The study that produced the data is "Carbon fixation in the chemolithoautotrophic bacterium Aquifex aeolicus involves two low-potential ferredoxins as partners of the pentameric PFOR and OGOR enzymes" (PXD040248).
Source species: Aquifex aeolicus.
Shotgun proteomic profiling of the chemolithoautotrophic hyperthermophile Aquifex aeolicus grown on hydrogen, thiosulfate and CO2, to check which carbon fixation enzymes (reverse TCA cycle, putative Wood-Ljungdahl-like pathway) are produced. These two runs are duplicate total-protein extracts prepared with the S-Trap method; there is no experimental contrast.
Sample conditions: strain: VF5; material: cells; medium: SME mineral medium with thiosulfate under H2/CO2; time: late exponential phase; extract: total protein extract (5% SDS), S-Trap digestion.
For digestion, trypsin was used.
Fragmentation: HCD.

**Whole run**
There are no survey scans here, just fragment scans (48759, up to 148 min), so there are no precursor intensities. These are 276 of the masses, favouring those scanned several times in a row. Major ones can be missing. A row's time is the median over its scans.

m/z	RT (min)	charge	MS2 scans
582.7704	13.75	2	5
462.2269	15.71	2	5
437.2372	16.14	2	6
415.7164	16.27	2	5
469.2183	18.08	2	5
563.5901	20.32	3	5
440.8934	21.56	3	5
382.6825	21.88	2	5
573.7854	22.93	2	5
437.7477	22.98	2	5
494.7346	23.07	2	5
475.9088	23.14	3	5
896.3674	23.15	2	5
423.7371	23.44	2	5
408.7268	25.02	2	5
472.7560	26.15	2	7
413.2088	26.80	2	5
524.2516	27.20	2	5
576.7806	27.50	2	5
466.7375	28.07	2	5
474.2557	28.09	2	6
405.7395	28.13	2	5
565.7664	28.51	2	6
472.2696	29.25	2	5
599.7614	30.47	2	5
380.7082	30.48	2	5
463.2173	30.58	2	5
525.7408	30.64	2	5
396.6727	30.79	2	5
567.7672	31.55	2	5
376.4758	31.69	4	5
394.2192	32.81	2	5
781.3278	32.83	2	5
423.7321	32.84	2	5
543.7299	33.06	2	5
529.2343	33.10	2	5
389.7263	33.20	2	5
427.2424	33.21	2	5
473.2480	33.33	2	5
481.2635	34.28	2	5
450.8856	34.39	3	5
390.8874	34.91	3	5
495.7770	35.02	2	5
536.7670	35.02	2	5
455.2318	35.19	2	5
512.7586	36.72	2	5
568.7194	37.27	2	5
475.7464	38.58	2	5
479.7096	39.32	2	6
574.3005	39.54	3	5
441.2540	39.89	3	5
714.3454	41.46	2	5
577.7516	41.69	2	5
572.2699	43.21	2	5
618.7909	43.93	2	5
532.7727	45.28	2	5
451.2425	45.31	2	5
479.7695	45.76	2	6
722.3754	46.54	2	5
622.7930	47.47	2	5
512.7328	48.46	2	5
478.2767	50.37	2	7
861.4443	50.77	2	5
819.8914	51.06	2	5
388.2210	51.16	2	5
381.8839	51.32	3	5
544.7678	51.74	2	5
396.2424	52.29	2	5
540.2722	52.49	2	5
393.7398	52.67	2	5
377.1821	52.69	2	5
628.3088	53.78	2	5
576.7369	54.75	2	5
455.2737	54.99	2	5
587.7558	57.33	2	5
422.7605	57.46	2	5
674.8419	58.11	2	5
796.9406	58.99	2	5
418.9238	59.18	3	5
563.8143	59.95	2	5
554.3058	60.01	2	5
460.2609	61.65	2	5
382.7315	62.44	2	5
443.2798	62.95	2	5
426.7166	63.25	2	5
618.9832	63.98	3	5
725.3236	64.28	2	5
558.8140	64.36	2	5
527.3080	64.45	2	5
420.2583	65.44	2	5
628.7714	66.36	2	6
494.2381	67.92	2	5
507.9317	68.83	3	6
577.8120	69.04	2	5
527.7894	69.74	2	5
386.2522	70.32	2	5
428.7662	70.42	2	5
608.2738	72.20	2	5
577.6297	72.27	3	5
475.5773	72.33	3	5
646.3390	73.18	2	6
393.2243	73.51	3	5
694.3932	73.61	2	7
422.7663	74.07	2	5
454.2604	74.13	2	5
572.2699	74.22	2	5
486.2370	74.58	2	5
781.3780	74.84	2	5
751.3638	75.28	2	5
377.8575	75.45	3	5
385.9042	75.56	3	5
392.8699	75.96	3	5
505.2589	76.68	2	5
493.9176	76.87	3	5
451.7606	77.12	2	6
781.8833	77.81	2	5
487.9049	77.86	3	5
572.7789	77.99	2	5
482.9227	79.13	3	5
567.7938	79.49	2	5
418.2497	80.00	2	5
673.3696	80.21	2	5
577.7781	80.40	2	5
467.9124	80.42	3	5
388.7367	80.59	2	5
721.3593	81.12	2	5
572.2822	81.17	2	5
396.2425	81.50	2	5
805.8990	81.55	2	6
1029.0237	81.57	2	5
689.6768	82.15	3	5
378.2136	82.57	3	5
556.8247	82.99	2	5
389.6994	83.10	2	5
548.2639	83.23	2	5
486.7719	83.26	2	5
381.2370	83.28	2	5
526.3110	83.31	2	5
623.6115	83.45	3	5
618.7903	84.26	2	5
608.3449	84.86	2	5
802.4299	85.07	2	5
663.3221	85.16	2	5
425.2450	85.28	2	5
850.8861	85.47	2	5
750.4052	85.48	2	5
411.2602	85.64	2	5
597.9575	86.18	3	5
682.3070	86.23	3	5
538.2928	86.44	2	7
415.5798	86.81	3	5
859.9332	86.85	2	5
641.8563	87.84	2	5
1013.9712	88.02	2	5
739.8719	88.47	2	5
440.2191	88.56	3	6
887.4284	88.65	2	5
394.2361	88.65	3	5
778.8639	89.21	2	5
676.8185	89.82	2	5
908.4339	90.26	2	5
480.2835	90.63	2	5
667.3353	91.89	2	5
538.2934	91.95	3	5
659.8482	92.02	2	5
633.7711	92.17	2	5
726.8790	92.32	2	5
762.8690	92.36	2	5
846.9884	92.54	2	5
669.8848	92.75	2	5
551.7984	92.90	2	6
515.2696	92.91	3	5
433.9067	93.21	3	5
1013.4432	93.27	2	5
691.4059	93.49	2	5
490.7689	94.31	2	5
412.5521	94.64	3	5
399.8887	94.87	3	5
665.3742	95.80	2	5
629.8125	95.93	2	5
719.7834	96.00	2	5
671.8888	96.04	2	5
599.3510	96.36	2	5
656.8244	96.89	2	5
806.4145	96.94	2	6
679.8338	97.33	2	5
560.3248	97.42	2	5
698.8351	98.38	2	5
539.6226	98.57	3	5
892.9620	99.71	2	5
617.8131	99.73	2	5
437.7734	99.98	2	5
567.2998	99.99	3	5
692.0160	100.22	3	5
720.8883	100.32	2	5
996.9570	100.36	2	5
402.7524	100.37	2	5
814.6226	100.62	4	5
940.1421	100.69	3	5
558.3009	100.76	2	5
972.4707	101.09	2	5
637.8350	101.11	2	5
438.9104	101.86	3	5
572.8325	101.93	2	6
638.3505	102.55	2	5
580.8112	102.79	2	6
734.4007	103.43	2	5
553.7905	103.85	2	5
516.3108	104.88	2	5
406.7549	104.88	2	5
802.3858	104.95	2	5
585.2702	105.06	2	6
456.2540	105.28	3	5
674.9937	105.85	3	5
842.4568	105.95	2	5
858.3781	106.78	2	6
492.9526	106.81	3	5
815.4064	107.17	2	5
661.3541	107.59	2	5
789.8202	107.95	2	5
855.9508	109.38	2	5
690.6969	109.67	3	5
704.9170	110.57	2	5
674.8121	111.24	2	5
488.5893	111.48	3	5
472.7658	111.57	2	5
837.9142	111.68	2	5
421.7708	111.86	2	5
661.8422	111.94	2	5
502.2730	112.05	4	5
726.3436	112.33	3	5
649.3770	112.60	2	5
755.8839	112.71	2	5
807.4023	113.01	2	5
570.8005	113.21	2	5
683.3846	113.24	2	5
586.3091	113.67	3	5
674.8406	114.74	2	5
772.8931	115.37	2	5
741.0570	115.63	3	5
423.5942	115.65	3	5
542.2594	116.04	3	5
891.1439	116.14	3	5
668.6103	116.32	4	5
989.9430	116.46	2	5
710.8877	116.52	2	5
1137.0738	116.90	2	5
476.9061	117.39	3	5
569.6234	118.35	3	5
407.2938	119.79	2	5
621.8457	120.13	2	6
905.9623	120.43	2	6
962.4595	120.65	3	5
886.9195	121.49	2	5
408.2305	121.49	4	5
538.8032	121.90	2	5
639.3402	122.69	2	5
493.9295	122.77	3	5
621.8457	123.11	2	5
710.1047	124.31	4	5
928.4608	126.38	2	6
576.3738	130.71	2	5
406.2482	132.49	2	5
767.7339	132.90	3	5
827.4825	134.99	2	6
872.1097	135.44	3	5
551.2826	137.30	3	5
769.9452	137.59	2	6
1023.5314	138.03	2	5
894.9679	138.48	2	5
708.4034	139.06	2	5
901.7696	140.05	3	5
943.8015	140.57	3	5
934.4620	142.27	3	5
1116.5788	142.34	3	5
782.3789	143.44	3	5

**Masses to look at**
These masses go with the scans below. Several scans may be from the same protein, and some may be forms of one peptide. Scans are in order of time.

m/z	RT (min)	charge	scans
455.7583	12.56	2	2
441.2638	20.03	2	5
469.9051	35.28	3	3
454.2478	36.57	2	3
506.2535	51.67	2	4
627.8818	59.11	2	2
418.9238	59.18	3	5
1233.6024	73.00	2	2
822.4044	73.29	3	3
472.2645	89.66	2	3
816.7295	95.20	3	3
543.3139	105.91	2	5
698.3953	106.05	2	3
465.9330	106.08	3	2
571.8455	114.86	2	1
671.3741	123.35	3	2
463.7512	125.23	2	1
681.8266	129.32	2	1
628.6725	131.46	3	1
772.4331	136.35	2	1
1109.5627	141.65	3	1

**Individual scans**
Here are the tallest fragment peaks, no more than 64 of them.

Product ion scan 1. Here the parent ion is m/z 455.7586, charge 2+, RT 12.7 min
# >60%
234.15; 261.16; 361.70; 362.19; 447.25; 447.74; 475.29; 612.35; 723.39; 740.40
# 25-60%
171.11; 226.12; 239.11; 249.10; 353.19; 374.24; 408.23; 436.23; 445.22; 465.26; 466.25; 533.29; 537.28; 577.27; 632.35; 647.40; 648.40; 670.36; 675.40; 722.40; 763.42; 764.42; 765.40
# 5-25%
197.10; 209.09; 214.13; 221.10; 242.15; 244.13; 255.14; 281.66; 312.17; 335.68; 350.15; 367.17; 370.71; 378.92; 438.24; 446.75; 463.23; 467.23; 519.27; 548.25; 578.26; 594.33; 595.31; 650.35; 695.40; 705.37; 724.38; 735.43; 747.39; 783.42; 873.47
Putative peptide: GIQHTINK, high
Protein: Glutamate-1-semialdehyde 2,1-aminomutase (hemL, O66998)
Explained peaks: 171.11 (b_2) | 221.10 (int. HT-H2O) | 239.11 (int. HT) | 242.15 (int. IQ) | 244.13 (y_2-NH3) | 261.16 (y_2) | 361.70 (y_6-H2O 2+) | 362.19 (y_6-NH3 2+) | 367.17 (int. QHT) | 370.71 (y_6 2+) | 374.24 (y_3) | 408.23 (a_4) | 436.23 (b_4) | 446.75 (prec-H2O 2+) | 447.25 (prec-NH3 2+) | 475.29 (y_4) | 519.27 (b_5-H2O) | 537.28 (b_5) | 594.33 (y_5-H2O) | 595.31 (y_5-NH3) | 612.35 (y_5) | 632.35 (b_6-H2O) | 722.40 (y_6-H2O) | 723.39 (y_6-NH3) | 740.40 (y_6) | 747.39 (b_7-NH3) | 764.42 (b_7)

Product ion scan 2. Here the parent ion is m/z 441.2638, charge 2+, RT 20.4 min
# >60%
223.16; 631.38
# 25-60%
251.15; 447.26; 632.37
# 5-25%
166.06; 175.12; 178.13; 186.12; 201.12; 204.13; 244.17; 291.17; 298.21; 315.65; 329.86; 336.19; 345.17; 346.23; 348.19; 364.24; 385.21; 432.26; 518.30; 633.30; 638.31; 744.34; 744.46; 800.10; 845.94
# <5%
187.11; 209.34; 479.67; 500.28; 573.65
Putative peptide: HIIAVGSGK, high
Protein: Iron-sulfur cluster carrier protein (mrp, O66946)
Explained peaks: 186.12 (y_2-H2O) | 187.11 (y_2-NH3) | 204.13 (y_2) | 223.16 (a_2) | 251.15 (b_2) | 291.17 (y_3) | 298.21 (int. IIA) | 346.23 (b_3-H2O) | 348.19 (y_4) | 364.24 (b_3) | 432.26 (prec-H2O 2+) | 447.26 (y_5) | 500.28 (y_6-H2O) | 518.30 (y_6) | 631.38 (y_7) | 744.46 (y_8)

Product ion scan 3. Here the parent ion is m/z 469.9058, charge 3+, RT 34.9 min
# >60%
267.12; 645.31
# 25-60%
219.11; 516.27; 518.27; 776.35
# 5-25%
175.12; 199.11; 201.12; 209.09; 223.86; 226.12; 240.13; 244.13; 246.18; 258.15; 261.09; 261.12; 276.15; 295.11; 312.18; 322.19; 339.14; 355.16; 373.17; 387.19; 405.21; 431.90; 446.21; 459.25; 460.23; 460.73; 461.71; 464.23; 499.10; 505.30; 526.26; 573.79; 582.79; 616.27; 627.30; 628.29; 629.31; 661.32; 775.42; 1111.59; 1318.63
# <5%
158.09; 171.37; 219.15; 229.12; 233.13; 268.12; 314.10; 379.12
Putative peptide: DKEPYKELEEK, high
Protein: Glutamate-1-semialdehyde 2,1-aminomutase (hemL, O66998)
Explained peaks: 226.12 (b_2-H2O) | 244.13 (b_2) | 258.15 (y_2-H2O) | 276.15 (y_2) | 355.16 (b_3-H2O) | 373.17 (b_3) | 387.19 (y_3-H2O) | 464.23 (prec-NH3 3+) | 573.79 (y_9-H2O 2+) | 582.79 (y_9 2+) | 629.31 (y_5-H2O) | 775.42 (y_6)

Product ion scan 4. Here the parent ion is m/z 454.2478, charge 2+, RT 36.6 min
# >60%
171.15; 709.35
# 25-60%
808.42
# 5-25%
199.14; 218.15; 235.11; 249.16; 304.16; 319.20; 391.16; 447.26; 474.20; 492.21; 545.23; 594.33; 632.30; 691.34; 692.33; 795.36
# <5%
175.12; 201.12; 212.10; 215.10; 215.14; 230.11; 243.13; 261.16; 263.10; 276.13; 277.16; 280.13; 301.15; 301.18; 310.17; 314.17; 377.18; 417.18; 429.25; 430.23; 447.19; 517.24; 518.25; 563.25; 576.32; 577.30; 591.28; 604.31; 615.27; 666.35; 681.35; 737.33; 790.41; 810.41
Putative peptide: VVDFQTAK, high
Protein: Glutamate-1-semialdehyde 2,1-aminomutase (hemL, O66998)
Explained peaks: 171.15 (a_2) | 199.14 (b_2) | 201.12 (y_2-NH3) | 212.10 (int. QT-H2O) | 215.10 (int. VD) | 218.15 (y_2) | 230.11 (int. QT) | 235.11 (int. DF-CO) | 263.10 (int. DF) | 276.13 (int. FQ) | 301.15 (int. QTA) | 301.18 (y_3-H2O) | 314.17 (b_3) | 319.20 (y_3) | 377.18 (int. FQT) | 391.16 (int. DFQ) | 429.25 (y_4-H2O) | 430.23 (y_4-NH3) | 447.26 (y_4) | 492.21 (int. DFQT) | 576.32 (y_5-H2O) | 594.33 (y_5) | 691.34 (y_6-H2O) | 709.35 (y_6) | 790.41 (y_7-H2O) | 808.42 (y_7)

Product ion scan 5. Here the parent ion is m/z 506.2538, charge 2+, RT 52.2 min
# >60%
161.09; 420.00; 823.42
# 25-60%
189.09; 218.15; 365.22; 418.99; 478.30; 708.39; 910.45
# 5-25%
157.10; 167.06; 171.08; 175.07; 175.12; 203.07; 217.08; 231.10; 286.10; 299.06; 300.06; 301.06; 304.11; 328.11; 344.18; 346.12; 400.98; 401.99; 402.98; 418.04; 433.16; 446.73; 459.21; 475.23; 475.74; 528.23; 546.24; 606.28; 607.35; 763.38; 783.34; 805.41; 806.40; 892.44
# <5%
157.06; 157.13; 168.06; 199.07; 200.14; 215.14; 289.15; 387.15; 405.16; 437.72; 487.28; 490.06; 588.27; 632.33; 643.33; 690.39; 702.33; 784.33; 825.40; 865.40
Putative peptide: TSDTELFAK, high
Protein: Glutamate-1-semialdehyde 2,1-aminomutase (hemL, O66998)
Explained peaks: 161.09 (a_2) | 171.08 (b_2-H2O) | 175.07 (int. SD-CO) | 189.09 (b_2) | 199.07 (int. DT-H2O) | 200.14 (y_2-H2O) | 203.07 (int. SD) | 217.08 (int. DT) | 218.15 (y_2) | 231.10 (int. TE) | 286.10 (b_3-H2O) | 304.11 (b_3) | 328.11 (int. DTE-H2O) | 344.18 (int. TEL) | 346.12 (int. DTE) | 365.22 (y_3) | 387.15 (b_4-H2O) | 405.16 (b_4) | 433.16 (int. SDTE) | 446.73 (y_8-H2O 2+) | 459.21 (int. DTEL) | 478.30 (y_4) | 607.35 (y_5) | 690.39 (y_6-H2O) | 708.39 (y_6) | 805.41 (y_7-H2O) | 823.42 (y_7) | 865.40 (b_8) | 892.44 (y_8-H2O) | 910.45 (y_8)

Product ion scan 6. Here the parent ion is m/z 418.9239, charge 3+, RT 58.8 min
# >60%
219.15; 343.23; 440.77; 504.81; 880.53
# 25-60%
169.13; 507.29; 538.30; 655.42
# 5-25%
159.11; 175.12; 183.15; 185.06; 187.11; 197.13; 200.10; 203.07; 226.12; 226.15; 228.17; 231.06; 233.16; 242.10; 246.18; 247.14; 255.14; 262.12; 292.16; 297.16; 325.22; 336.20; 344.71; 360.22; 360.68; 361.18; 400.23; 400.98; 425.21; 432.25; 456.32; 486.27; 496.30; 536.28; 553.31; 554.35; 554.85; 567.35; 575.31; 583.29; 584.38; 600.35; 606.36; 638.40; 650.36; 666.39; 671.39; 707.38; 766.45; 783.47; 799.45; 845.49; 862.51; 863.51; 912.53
Putative peptide: FVKPQAQIPVK, high
Protein: Iron-sulfur cluster carrier protein (mrp, O66946)
Explained peaks: 169.13 (int. PV-CO) | 197.13 (int. PV) | 200.10 (int. QA) | 219.15 (a_2) | 226.12 (int. PQ) | 226.15 (int. KP) | 228.17 (y_2-H2O) | 246.18 (y_2) | 247.14 (b_2) | 292.16 (b_5-NH3 2+) | 297.16 (int. PQA) | 325.22 (y_3-H2O) | 336.20 (b_6 2+) | 343.23 (y_3) | 400.23 (b_7 2+) | 432.25 (y_8-NH3 2+) | 440.77 (y_8 2+) | 456.32 (y_4) | 496.30 (y_9-NH3 2+) | 504.81 (y_9 2+) | 538.30 (int. PQAQI) | 554.35 (y_10 2+) | 554.85 (y_10 2+ isotope) | 567.35 (y_5-NH3) | 584.38 (y_5) | 600.35 (b_5) | 655.42 (y_6) | 671.39 (b_6) | 766.45 (y_7-NH3) | 783.47 (y_7) | 799.45 (b_7) | 863.51 (y_8-NH3) | 880.53 (y_8) | 912.53 (b_8)

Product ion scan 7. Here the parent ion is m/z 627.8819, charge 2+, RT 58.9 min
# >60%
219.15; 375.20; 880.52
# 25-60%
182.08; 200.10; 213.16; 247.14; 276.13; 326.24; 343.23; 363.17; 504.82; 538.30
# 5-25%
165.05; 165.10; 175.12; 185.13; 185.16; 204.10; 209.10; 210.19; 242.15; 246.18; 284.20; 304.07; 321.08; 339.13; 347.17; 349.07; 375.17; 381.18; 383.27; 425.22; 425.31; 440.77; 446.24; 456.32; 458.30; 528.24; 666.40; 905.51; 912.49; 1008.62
Same neutral mass as scan 6, at another charge and at about the same time. Recurring here: that scan's b_2, y_2, y_3, y_4, y_8, y_8 2+ and y_9 2+.
Putative peptide: FVKPQAQIPVK, high
Protein: Iron-sulfur cluster carrier protein (mrp, O66946)
Explained peaks: 219.15 (a_2) | 246.18 (y_2) | 247.14 (b_2) | 343.23 (y_3) | 425.22 (int. PQAQ) | 440.77 (y_8 2+) | 456.32 (y_4) | 504.82 (y_9 2+) | 538.30 (int. PQAQI) | 880.52 (y_8) | 1008.62 (y_9)

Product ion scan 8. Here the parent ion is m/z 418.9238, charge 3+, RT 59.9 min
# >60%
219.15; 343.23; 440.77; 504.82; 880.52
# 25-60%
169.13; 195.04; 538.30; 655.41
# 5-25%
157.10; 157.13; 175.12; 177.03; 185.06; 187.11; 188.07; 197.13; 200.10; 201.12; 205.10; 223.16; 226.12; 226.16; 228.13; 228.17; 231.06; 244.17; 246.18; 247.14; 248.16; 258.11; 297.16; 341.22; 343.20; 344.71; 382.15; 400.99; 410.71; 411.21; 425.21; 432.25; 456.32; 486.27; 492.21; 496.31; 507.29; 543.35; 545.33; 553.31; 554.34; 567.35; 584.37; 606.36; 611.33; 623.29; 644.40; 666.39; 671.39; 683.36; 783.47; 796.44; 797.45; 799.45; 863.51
Same precursor as scan 6. Shared peaks include scan 6's y_4, y_5, y_6, y_7, y_8, y_8 2+, y_9 2+ and y_10 2+.
Putative peptide: FVKPQAQIPVK, high
Protein: Iron-sulfur cluster carrier protein (mrp, O66946)
Explained peaks: 169.13 (int. PV-CO) | 197.13 (int. PV) | 200.10 (int. QA) | 219.15 (a_2) | 226.12 (int. PQ) | 226.16 (int. KP) | 228.13 (b_4-NH3 2+) | 228.17 (y_2-H2O) | 246.18 (y_2) | 247.14 (b_2) | 297.16 (int. PQA) | 343.23 (y_3) | 425.21 (int. PQAQ) | 432.25 (y_8-NH3 2+) | 440.77 (y_8 2+) | 456.32 (y_4) | 504.82 (y_9 2+) | 538.30 (int. PQAQI) | 554.34 (y_10 2+) | 567.35 (y_5-NH3) | 584.37 (y_5) | 655.41 (y_6) | 671.39 (b_6) | 783.47 (y_7) | 799.45 (b_7) | 880.52 (y_8)

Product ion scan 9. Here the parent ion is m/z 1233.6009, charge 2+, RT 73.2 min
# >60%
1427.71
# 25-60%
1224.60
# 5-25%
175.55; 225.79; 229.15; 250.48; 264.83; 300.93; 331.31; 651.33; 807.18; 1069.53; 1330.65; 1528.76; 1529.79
Putative peptide: QQAPQQQQTPPPQTQQPMFTR at M+1, fairly high
Protein: Iron-sulfur cluster carrier protein (mrp, O66946)
Explained peaks: 651.33 (y_5) | 1069.53 (y_18 2+) | 1224.60 (prec-NH3 2+) | 1330.65 (y_11) | 1427.71 (y_12) | 1528.76 (y_13)

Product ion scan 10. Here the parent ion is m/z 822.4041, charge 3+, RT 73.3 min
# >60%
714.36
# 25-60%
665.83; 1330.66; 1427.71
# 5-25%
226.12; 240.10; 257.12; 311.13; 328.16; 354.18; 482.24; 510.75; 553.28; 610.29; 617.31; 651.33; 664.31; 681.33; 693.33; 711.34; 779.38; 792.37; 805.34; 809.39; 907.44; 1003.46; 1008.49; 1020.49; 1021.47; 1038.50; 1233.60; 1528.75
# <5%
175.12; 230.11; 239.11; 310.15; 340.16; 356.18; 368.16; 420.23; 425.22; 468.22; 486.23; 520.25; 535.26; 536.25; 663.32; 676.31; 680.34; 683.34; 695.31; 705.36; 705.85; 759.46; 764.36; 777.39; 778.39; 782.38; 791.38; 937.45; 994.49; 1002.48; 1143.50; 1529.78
Putative peptide: QQAPQQQQTPPPQTQQPMFTR, high
Protein: Iron-sulfur cluster carrier protein (mrp, O66946)
Explained peaks: 175.12 (y_1) | 226.12 (int. PQ) | 230.11 (int. QT) | 239.11 (b_2-H2O) | 240.10 (b_2-NH3) | 257.12 (b_2) | 310.15 (b_3-H2O) | 311.13 (b_3-NH3) | 328.16 (b_3) | 354.18 (int. PQQ) | 420.23 (int. PPPQ) | 425.22 (b_4) | 482.24 (int. PQQQ) | 486.23 (int. QQQT) | 535.26 (b_5-H2O) | 536.25 (b_5-NH3) | 553.28 (b_5) | 610.29 (int. PQQQQ) | 617.31 (y_10 2+) | 651.33 (y_5) | 663.32 (b_6-H2O) | 664.31 (b_6-NH3) | 665.83 (y_11 2+) | 680.34 (int. PPQTQQ) | 681.33 (b_6) | 705.36 (y_12-H2O 2+) | 705.85 (y_12-NH3 2+) | 711.34 (int. PQQQQT) | 714.36 (y_12 2+) | 779.38 (y_6) | 791.38 (b_7-H2O) | 792.37 (b_7-NH3) | 809.39 (b_7) | 907.44 (y_7) | 937.45 (b_8) | 1008.49 (y_8) | 1020.49 (b_9-H2O) | 1021.47 (b_9-NH3) | 1038.50 (b_9) | 1233.60 (y_10) | 1330.66 (y_11) | 1427.71 (y_12) | 1528.75 (y_13)

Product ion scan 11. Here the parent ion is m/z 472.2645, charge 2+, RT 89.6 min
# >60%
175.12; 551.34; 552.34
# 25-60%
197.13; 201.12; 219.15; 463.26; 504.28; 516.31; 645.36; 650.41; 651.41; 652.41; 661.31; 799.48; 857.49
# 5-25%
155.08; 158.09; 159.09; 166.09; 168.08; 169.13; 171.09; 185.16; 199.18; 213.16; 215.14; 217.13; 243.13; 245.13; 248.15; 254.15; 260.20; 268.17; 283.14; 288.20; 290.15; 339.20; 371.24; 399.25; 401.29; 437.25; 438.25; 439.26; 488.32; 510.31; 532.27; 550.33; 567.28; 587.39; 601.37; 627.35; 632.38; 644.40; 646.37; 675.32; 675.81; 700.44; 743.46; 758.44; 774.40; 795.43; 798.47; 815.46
Putative peptide: QGLEDIIR, high
Protein: Iron-sulfur cluster carrier protein (mrp, O66946)
Explained peaks: 158.09 (a_2) | 168.08 (b_2-H2O) | 175.12 (y_1) | 288.20 (y_2) | 401.29 (y_3) | 463.26 (prec-H2O 2+) | 516.31 (y_4) | 627.35 (y_5-H2O) | 645.36 (y_5) | 758.44 (y_6) | 815.46 (y_7)

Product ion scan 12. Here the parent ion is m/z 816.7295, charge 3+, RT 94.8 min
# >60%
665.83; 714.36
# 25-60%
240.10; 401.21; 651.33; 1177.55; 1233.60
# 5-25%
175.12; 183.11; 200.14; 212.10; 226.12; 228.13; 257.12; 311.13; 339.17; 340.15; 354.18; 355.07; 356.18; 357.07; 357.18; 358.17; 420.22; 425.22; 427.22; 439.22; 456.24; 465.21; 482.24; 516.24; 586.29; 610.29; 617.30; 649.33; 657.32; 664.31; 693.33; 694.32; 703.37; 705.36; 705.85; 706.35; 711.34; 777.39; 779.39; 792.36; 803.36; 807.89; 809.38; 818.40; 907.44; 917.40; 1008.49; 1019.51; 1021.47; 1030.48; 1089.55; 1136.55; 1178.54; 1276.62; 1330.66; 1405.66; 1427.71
Compared with scan 10, this peptide measures about 17.02 Da lighter. The peaks in common include that scan's y_7, y_8, y_10, y_10 2+, y_11, y_11 2+, y_12 and y_12 2+. Moved by the same mass: scan 10's b_2 to 240.10, b_3 to 311.13, b_6 to 664.31, b_7 to 792.36, b_9 to 1021.47.
Putative peptide: (pyro)-QQAPQQQQTPPPQTQQPMFTR, high
Protein: Iron-sulfur cluster carrier protein (mrp, O66946)
Explained peaks: 175.12 (y_1) | 212.10 (a_2) | 226.12 (int. PQ) | 240.10 (b_2) | 257.12 (int. QQ) | 311.13 (b_3) | 354.18 (int. PQQ) | 358.17 (int. QQT) | 420.22 (int. PPPQ) | 425.22 (int. QAPQ) | 482.24 (int. PQQQ) | 610.29 (int. PQQQQ) | 617.30 (y_10 2+) | 649.33 (int. PPPQTQ) | 651.33 (y_5) | 657.32 (y_11-NH3 2+) | 664.31 (b_6) | 665.83 (y_11 2+) | 705.36 (y_12-H2O 2+) | 705.85 (y_12-NH3 2+) | 706.35 (y_12-NH3 2+ isotope) | 711.34 (int. PQQQQT) | 714.36 (y_12 2+) | 779.39 (y_6) | 792.36 (b_7) | 907.44 (y_7) | 1008.49 (y_8) | 1021.47 (b_9) | 1136.55 (y_9) | 1233.60 (y_10) | 1330.66 (y_11) | 1427.71 (y_12)
Likely interfering peptide: QVEVFINTADDPER [z=2] - 228.13 (b_2) | 357.18 (b_3) | 401.21 (y_3) | 456.24 (b_4) | 516.24 (y_4) | 803.36 (y_7) | 917.40 (y_8) | 1030.48 (y_9) | 1177.55 (y_10) | 1276.62 (y_11) | 1405.66 (y_12)

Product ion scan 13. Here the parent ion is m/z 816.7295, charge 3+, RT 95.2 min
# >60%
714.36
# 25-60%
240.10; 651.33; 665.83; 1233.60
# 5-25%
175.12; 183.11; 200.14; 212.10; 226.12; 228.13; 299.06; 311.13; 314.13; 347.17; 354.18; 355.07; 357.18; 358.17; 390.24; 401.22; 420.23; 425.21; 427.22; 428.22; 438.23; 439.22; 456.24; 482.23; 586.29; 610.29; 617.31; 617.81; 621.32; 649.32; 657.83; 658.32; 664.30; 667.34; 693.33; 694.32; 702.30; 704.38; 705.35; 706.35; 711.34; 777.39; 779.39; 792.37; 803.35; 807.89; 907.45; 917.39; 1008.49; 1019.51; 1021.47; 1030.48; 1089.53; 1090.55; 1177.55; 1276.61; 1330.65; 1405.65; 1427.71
Same precursor as scan 12 and at about the same time. Shared peaks include scan 12's y_7, y_8, y_10, y_10 2+, y_11, y_11 2+, y_12 and y_12 2+.
Putative peptide: (pyro)-QQAPQQQQTPPPQTQQPMFTR, high
Protein: Iron-sulfur cluster carrier protein (mrp, O66946)
Explained peaks: 175.12 (y_1) | 212.10 (a_2) | 226.12 (int. PQ) | 240.10 (b_2) | 311.13 (b_3) | 354.18 (int. PQQ) | 358.17 (int. QQT) | 425.21 (int. QAPQ) | 482.23 (int. PQQQ) | 610.29 (int. PQQQQ) | 617.31 (y_10 2+) | 617.81 (y_10 2+ isotope) | 651.33 (y_5) | 664.30 (b_6) | 665.83 (y_11 2+) | 705.35 (y_12-H2O 2+) | 711.34 (int. PQQQQT) | 714.36 (y_12 2+) | 779.39 (y_6) | 792.37 (b_7) | 907.45 (y_7) | 1008.49 (y_8) | 1021.47 (b_9) | 1233.60 (y_10) | 1330.65 (y_11) | 1427.71 (y_12)

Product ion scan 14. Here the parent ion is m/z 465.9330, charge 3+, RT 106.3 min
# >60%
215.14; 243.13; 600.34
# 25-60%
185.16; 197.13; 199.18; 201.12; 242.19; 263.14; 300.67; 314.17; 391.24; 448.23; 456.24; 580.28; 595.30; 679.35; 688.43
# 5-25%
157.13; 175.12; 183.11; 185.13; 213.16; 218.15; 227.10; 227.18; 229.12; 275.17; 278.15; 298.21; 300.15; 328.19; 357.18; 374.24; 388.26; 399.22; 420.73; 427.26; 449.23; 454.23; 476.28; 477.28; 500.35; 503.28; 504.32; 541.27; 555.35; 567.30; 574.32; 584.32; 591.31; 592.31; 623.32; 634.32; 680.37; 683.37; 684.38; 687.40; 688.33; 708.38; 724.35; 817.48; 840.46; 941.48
Putative peptide: VIDALGNLPEVQK, high
Protein: Iron-sulfur cluster carrier protein (mrp, O66946)
Explained peaks: 185.16 (a_2) | 213.16 (b_2) | 275.17 (y_2) | 300.67 (y_5 2+) | 328.19 (b_3) | 374.24 (y_3) | 399.22 (b_4) | 503.28 (y_4) | 592.31 (y_11 2+) | 600.34 (y_5) | 683.37 (b_7)
Likely interfering peptide: SHQLNVIDISDLHGIAK [z=4] - 218.15 (y_2) | 388.26 (y_4) | 580.28 (b_5) | 679.35 (b_6) | 840.46 (y_8)

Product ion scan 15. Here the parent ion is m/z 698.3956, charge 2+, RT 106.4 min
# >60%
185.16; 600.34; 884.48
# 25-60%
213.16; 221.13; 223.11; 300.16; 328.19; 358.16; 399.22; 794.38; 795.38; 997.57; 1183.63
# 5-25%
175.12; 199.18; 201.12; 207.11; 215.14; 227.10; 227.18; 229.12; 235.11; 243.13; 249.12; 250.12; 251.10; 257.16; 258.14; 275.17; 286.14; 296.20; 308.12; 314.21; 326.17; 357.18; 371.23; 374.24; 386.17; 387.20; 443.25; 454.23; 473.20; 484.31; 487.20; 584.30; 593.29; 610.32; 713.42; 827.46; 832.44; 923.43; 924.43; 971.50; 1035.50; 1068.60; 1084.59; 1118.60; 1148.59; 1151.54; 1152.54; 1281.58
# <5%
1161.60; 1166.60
The same neutral mass as scan 14, at another charge and at about the same time. The peaks in common include that scan's b_2, b_3, b_4, y_2, y_3 and y_5.
Putative peptide: VIDALGNLPEVQK, high
Protein: Iron-sulfur cluster carrier protein (mrp, O66946)
Explained peaks: 185.16 (a_2) | 201.12 (int. ID-CO) | 213.16 (b_2) | 227.10 (int. PE) | 229.12 (int. ID) | 257.16 (y_2-H2O) | 258.14 (y_2-NH3) | 275.17 (y_2) | 300.16 (int. IDA) | 326.17 (int. PEV) | 328.19 (b_3) | 357.18 (int. EVQ) | 371.23 (a_4) | 374.24 (y_3) | 399.22 (b_4) | 454.23 (int. NLPE) | 600.34 (y_5) | 713.42 (y_6) | 827.46 (y_7) | 884.48 (y_8) | 997.57 (y_9) | 1068.60 (y_10) | 1166.60 (y_11-NH3) | 1183.63 (y_11)

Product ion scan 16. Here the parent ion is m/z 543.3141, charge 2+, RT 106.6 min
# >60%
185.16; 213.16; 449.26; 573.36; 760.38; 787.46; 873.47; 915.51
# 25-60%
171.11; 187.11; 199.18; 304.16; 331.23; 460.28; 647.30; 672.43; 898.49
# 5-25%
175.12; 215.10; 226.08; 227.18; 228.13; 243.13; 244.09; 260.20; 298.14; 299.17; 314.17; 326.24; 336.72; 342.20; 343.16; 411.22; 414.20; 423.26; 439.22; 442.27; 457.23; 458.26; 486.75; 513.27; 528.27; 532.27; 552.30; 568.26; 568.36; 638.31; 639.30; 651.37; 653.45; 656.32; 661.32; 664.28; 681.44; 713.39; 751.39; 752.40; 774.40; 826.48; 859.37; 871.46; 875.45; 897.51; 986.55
Putative peptide: AVQDVIEALK, high
Protein: Iron-sulfur cluster carrier protein (mrp, O66946)
Explained peaks: 171.11 (b_2) | 187.11 (int. DV-CO) | 215.10 (int. DV) | 228.13 (int. VQ) | 243.13 (int. IE) | 244.09 (int. QD) | 260.20 (y_2) | 299.17 (b_3) | 314.17 (int. IEA) | 331.23 (y_3) | 336.72 (y_6 2+) | 342.20 (int. VIE) | 343.16 (int. VQD) | 414.20 (b_4) | 442.27 (y_4-H2O) | 449.26 (y_8-H2O 2+) | 457.23 (int. DVIE) | 458.26 (y_8 2+) | 460.28 (y_4) | 513.27 (b_5) | 573.36 (y_5) | 672.43 (y_6) | 787.46 (y_7) | 897.51 (y_8-H2O) | 898.49 (y_8-NH3) | 915.51 (y_8)
Likely interfering peptide: VLIIDIDER [z=2] - 175.12 (y_1) | 213.16 (b_2) | 304.16 (y_2) | 326.24 (b_3) | 532.27 (y_4) | 647.30 (y_5) | 760.38 (y_6) | 873.47 (y_7) | 986.55 (y_8)

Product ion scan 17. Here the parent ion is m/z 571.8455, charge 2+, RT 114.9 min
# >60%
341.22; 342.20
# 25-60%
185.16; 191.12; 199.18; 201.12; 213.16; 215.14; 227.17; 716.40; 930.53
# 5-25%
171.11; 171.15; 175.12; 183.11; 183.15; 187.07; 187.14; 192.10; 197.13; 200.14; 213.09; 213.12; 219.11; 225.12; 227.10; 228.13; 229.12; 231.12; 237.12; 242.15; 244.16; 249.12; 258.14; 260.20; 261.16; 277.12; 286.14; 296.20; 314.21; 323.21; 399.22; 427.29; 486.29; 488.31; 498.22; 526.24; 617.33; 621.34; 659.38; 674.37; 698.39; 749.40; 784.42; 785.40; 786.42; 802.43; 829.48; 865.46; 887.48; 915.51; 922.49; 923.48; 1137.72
Putative peptide: VLTIVFEPPK, high
Protein: Iron-sulfur cluster carrier protein (mrp, O66946)
Explained peaks: 185.16 (a_2) | 213.16 (b_2) | 244.16 (y_2) | 296.20 (b_3-H2O) | 314.21 (b_3) | 323.21 (y_3-H2O) | 341.22 (y_3) | 427.29 (b_4) | 617.33 (y_5) | 698.39 (y_6-H2O) | 716.40 (y_6) | 829.48 (y_7) | 930.53 (y_8)

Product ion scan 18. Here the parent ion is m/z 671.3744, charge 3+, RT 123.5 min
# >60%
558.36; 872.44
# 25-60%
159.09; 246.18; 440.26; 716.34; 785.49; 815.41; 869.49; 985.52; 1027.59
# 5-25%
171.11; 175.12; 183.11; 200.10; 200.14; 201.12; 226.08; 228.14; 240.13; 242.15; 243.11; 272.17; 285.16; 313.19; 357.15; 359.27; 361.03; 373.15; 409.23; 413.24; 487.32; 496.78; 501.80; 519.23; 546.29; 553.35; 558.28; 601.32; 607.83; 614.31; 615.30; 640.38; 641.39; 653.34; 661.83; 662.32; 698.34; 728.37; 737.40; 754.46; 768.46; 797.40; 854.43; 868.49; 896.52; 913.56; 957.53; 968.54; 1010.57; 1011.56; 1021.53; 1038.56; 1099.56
Putative peptide: KETLEDVGINQNLAQLVK, high
Protein: Iron-sulfur cluster carrier protein (mrp, O66946)
Explained peaks: 171.11 (int. GI) | 200.10 (int. AQ) | 200.14 (int. IN-CO) | 228.14 (int. IN) | 240.13 (b_2-H2O) | 242.15 (int. QL) | 243.11 (int. NQ) | 246.18 (y_2) | 285.16 (int. GIN) | 313.19 (int. LAQ) | 357.15 (int. NQN) | 359.27 (y_3) | 487.32 (y_4) | 558.36 (y_5) | 601.32 (b_5) | 614.31 (b_11 2+) | 662.32 (b_12-H2O 2+) | 698.34 (b_6-H2O) | 716.34 (b_6) | 768.46 (y_7-NH3) | 785.49 (y_7) | 797.40 (b_7-H2O) | 815.41 (b_7) | 854.43 (b_8-H2O) | 872.44 (b_8) | 896.52 (y_8-NH3) | 957.53 (a_9) | 985.52 (b_9) | 1010.57 (y_9-NH3) | 1027.59 (y_9) | 1099.56 (b_10)

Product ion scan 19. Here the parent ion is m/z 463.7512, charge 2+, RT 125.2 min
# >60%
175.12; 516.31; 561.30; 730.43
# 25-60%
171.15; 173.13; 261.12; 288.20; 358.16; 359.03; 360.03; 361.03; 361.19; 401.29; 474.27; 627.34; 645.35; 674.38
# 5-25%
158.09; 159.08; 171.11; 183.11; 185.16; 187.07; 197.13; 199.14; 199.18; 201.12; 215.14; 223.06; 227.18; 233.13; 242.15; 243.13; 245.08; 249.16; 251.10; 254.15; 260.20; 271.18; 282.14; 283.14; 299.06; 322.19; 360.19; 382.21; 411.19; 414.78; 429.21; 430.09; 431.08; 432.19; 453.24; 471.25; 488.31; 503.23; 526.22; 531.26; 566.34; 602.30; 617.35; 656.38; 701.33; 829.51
Against scan 11, the neutral mass is about 17.03 Da lighter. Recurring here: scan 11's y_1, y_2, y_3, y_4 and y_5.
Putative peptide: (pyro)-QGLEDIIR, high
Protein: Iron-sulfur cluster carrier protein (mrp, O66946)
Explained peaks: 158.09 (y_1-NH3) | 175.12 (y_1) | 254.15 (a_3) | 271.18 (y_2-NH3) | 282.14 (b_3) | 288.20 (y_2) | 358.16 (int. LED) | 401.29 (y_3) | 411.19 (b_4) | 471.25 (int. LEDI) | 516.31 (y_4) | 526.22 (b_5) | 627.34 (y_5-H2O) | 645.35 (y_5)

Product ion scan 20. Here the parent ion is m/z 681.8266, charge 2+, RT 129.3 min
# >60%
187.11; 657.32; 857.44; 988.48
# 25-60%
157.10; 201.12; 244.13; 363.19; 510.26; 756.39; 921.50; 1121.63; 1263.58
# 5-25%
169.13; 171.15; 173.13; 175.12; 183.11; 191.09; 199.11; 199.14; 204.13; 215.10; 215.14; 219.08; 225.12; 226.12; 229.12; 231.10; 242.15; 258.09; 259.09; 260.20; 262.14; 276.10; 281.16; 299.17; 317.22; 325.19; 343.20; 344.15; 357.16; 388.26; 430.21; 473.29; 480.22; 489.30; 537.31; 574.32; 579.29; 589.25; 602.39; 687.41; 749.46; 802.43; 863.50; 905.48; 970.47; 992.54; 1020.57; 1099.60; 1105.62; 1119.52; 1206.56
Putative peptide: VGSMMTVFFTDK, high
Protein: Glutamate-1-semialdehyde 2,1-aminomutase (hemL, O66998)
Explained peaks: 157.10 (b_2) | 173.13 (int. TV-CO) | 183.11 (int. TV-H2O) | 191.09 (int. SM-CO) | 201.12 (int. TV) | 219.08 (int. SM) | 226.12 (b_3-H2O) | 244.13 (b_3) | 262.14 (y_2) | 276.10 (int. GSM) | 357.16 (b_4-H2O) | 363.19 (y_3) | 510.26 (y_4) | 589.25 (b_6-H2O) | 657.32 (y_5) | 756.39 (y_6) | 857.44 (y_7) | 970.47 (y_8-H2O) | 988.48 (y_8) | 1119.52 (y_9) | 1206.56 (y_10) | 1263.58 (y_11)
Likely interfering peptide: IQTVGDVINYLK [z=2] - 242.15 (b_2) | 260.20 (y_2) | 343.20 (b_3) | 537.31 (y_4) | 749.46 (y_6) | 921.50 (y_8) | 1020.57 (y_9) | 1121.63 (y_10)

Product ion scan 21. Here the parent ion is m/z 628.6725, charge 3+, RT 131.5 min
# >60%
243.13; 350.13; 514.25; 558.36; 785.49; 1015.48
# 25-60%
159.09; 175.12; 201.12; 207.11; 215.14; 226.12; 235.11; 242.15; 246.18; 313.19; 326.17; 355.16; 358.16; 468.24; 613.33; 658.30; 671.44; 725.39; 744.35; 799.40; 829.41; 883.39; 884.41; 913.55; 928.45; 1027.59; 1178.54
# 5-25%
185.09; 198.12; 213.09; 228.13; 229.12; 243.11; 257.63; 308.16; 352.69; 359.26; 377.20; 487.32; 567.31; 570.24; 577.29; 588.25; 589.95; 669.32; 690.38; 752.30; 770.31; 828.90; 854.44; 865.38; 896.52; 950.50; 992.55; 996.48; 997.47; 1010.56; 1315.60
Compared with scan 18, the neutral mass is about 128.11 Da lighter. Recurring here: that scan's y_2, y_3, y_4, y_5, y_7 and y_9. Shifted by that mass: that scan's b_6 to 588.25 (b_5 here), b_8 to 744.35 (b_7 here).
Putative peptide: ETLEDVGINQNLAQLVK, high
Protein: Iron-sulfur cluster carrier protein (mrp, O66946)
Explained peaks: 213.09 (b_2-H2O) | 246.18 (y_2) | 313.19 (int. LAQ) | 326.17 (b_3-H2O) | 358.16 (int. LED) | 359.26 (y_3) | 487.32 (y_4) | 558.36 (y_5) | 570.24 (b_5-H2O) | 588.25 (b_5) | 671.44 (y_6) | 744.35 (b_7) | 785.49 (y_7) | 896.52 (y_8-NH3) | 913.55 (y_8) | 1010.56 (y_9-NH3) | 1027.59 (y_9)

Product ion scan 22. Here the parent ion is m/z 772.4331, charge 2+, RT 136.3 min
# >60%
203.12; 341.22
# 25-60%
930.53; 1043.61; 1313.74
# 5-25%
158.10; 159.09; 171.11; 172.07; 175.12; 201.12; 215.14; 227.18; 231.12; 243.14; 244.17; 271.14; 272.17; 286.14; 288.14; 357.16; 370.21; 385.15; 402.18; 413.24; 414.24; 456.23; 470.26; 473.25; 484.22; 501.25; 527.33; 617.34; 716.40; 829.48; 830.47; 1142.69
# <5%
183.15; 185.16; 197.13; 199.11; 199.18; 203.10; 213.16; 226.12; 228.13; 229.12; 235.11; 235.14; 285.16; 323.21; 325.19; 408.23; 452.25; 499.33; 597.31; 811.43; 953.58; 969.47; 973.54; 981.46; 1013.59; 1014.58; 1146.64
Relative to scan 17, this peptide measures about 401.18 Da heavier. Recurring here: that scan's y_2, y_3, y_5, y_6, y_7 and y_8.
Putative peptide: MVGNVLTIVFEPPK, high
Protein: Iron-sulfur cluster carrier protein (mrp, O66946)
Explained peaks: 172.07 (int. GN) | 185.16 (int. VL-CO) | 197.13 (int. LT-H2O) | 203.12 (a_2) | 213.16 (int. VL) | 215.14 (int. LT) | 231.12 (b_2) | 244.17 (y_2) | 271.14 (int. VGN) | 288.14 (b_3) | 323.21 (y_3-H2O) | 341.22 (y_3) | 370.21 (int. VGNV) | 385.15 (b_4-NH3) | 402.18 (b_4) | 452.25 (y_4-H2O) | 470.26 (y_4) | 473.25 (a_5) | 484.22 (b_5-NH3) | 501.25 (b_5) | 597.31 (b_6-NH3) | 617.34 (y_5) | 716.40 (y_6) | 811.43 (b_8-NH3) | 829.48 (y_7) | 930.53 (y_8) | 1043.61 (y_9) | 1142.69 (y_10) | 1313.74 (y_12)

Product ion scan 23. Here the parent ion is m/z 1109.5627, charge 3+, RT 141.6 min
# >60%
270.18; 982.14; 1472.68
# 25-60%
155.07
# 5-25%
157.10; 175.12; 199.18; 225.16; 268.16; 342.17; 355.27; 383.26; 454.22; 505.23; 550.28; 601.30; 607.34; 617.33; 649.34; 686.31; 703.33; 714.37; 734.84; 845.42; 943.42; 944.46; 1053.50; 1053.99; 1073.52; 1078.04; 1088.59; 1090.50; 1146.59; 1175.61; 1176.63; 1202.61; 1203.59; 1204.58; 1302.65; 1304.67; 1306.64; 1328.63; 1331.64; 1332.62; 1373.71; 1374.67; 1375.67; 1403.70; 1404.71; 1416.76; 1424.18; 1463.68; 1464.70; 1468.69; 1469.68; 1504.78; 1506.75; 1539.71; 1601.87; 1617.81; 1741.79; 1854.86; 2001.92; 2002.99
Putative peptide: GVLIPPSQFEAWFLTTAHEEEVIDEALER, fairly high
Protein: Glutamate-1-semialdehyde 2,1-aminomutase (hemL, O66998)
Explained peaks: 157.10 (b_2) | 175.12 (y_1) | 270.18 (b_3) | 355.27 (a_4) | 383.26 (b_4) | 617.33 (y_5) | 734.84 (y_12 2+) | 1202.61 (y_10) | 1331.64 (y_11) | 1375.67 (y_23 2+) | 1424.18 (y_24 2+) | 1463.68 (y_25-H2O 2+) | 1468.69 (y_12) | 1472.68 (y_25 2+) | 1539.71 (y_13) | 1741.79 (y_15)

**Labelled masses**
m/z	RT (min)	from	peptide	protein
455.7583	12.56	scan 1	GIQHTINK	hemL
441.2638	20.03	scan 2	HIIAVGSGK	mrp
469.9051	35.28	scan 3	DKEPYKELEEK	hemL
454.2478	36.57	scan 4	VVDFQTAK	hemL
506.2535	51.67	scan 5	TSDTELFAK	hemL
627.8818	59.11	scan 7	FVKPQAQIPVK	mrp
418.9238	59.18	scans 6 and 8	FVKPQAQIPVK	mrp
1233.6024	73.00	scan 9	QQAPQQQQTPPPQTQQPMFTR at M+1	mrp
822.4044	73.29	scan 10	QQAPQQQQTPPPQTQQPMFTR	mrp
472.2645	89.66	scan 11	QGLEDIIR	mrp
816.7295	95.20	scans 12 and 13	(pyro)-QQAPQQQQTPPPQTQQPMFTR	mrp
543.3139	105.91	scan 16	AVQDVIEALK	mrp
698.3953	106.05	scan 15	VIDALGNLPEVQK	mrp
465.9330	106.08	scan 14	VIDALGNLPEVQK	mrp
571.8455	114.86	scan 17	VLTIVFEPPK	mrp
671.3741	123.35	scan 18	KETLEDVGINQNLAQLVK	mrp
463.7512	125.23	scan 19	(pyro)-QGLEDIIR	mrp
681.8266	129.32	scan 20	VGSMMTVFFTDK	hemL
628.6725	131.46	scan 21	ETLEDVGINQNLAQLVK	mrp
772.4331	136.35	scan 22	MVGNVLTIVFEPPK	mrp
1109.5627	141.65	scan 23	GVLIPPSQFEAWFLTTAHEEEVIDEALER	hemL

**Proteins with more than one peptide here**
- Scans 1, 3, 4, 5, 20 and 23: 6 peptides of Glutamate-1-semialdehyde 2,1-aminomutase (hemL, O66998). These scans cover residues 316-326, 342-361, 363-379 and 388-416 of its 424 residues.
- Scans 2, 6, 7, 8, 9, 10, 11, 12, 13, 14, 15, 16, 17, 18, 19, 21 and 22: 10 peptides of Iron-sulfur cluster carrier protein (mrp, O66946). These scans cover residues 2-29, 33-54, 57-69, 74-105 and 113-121 of its 364 residues.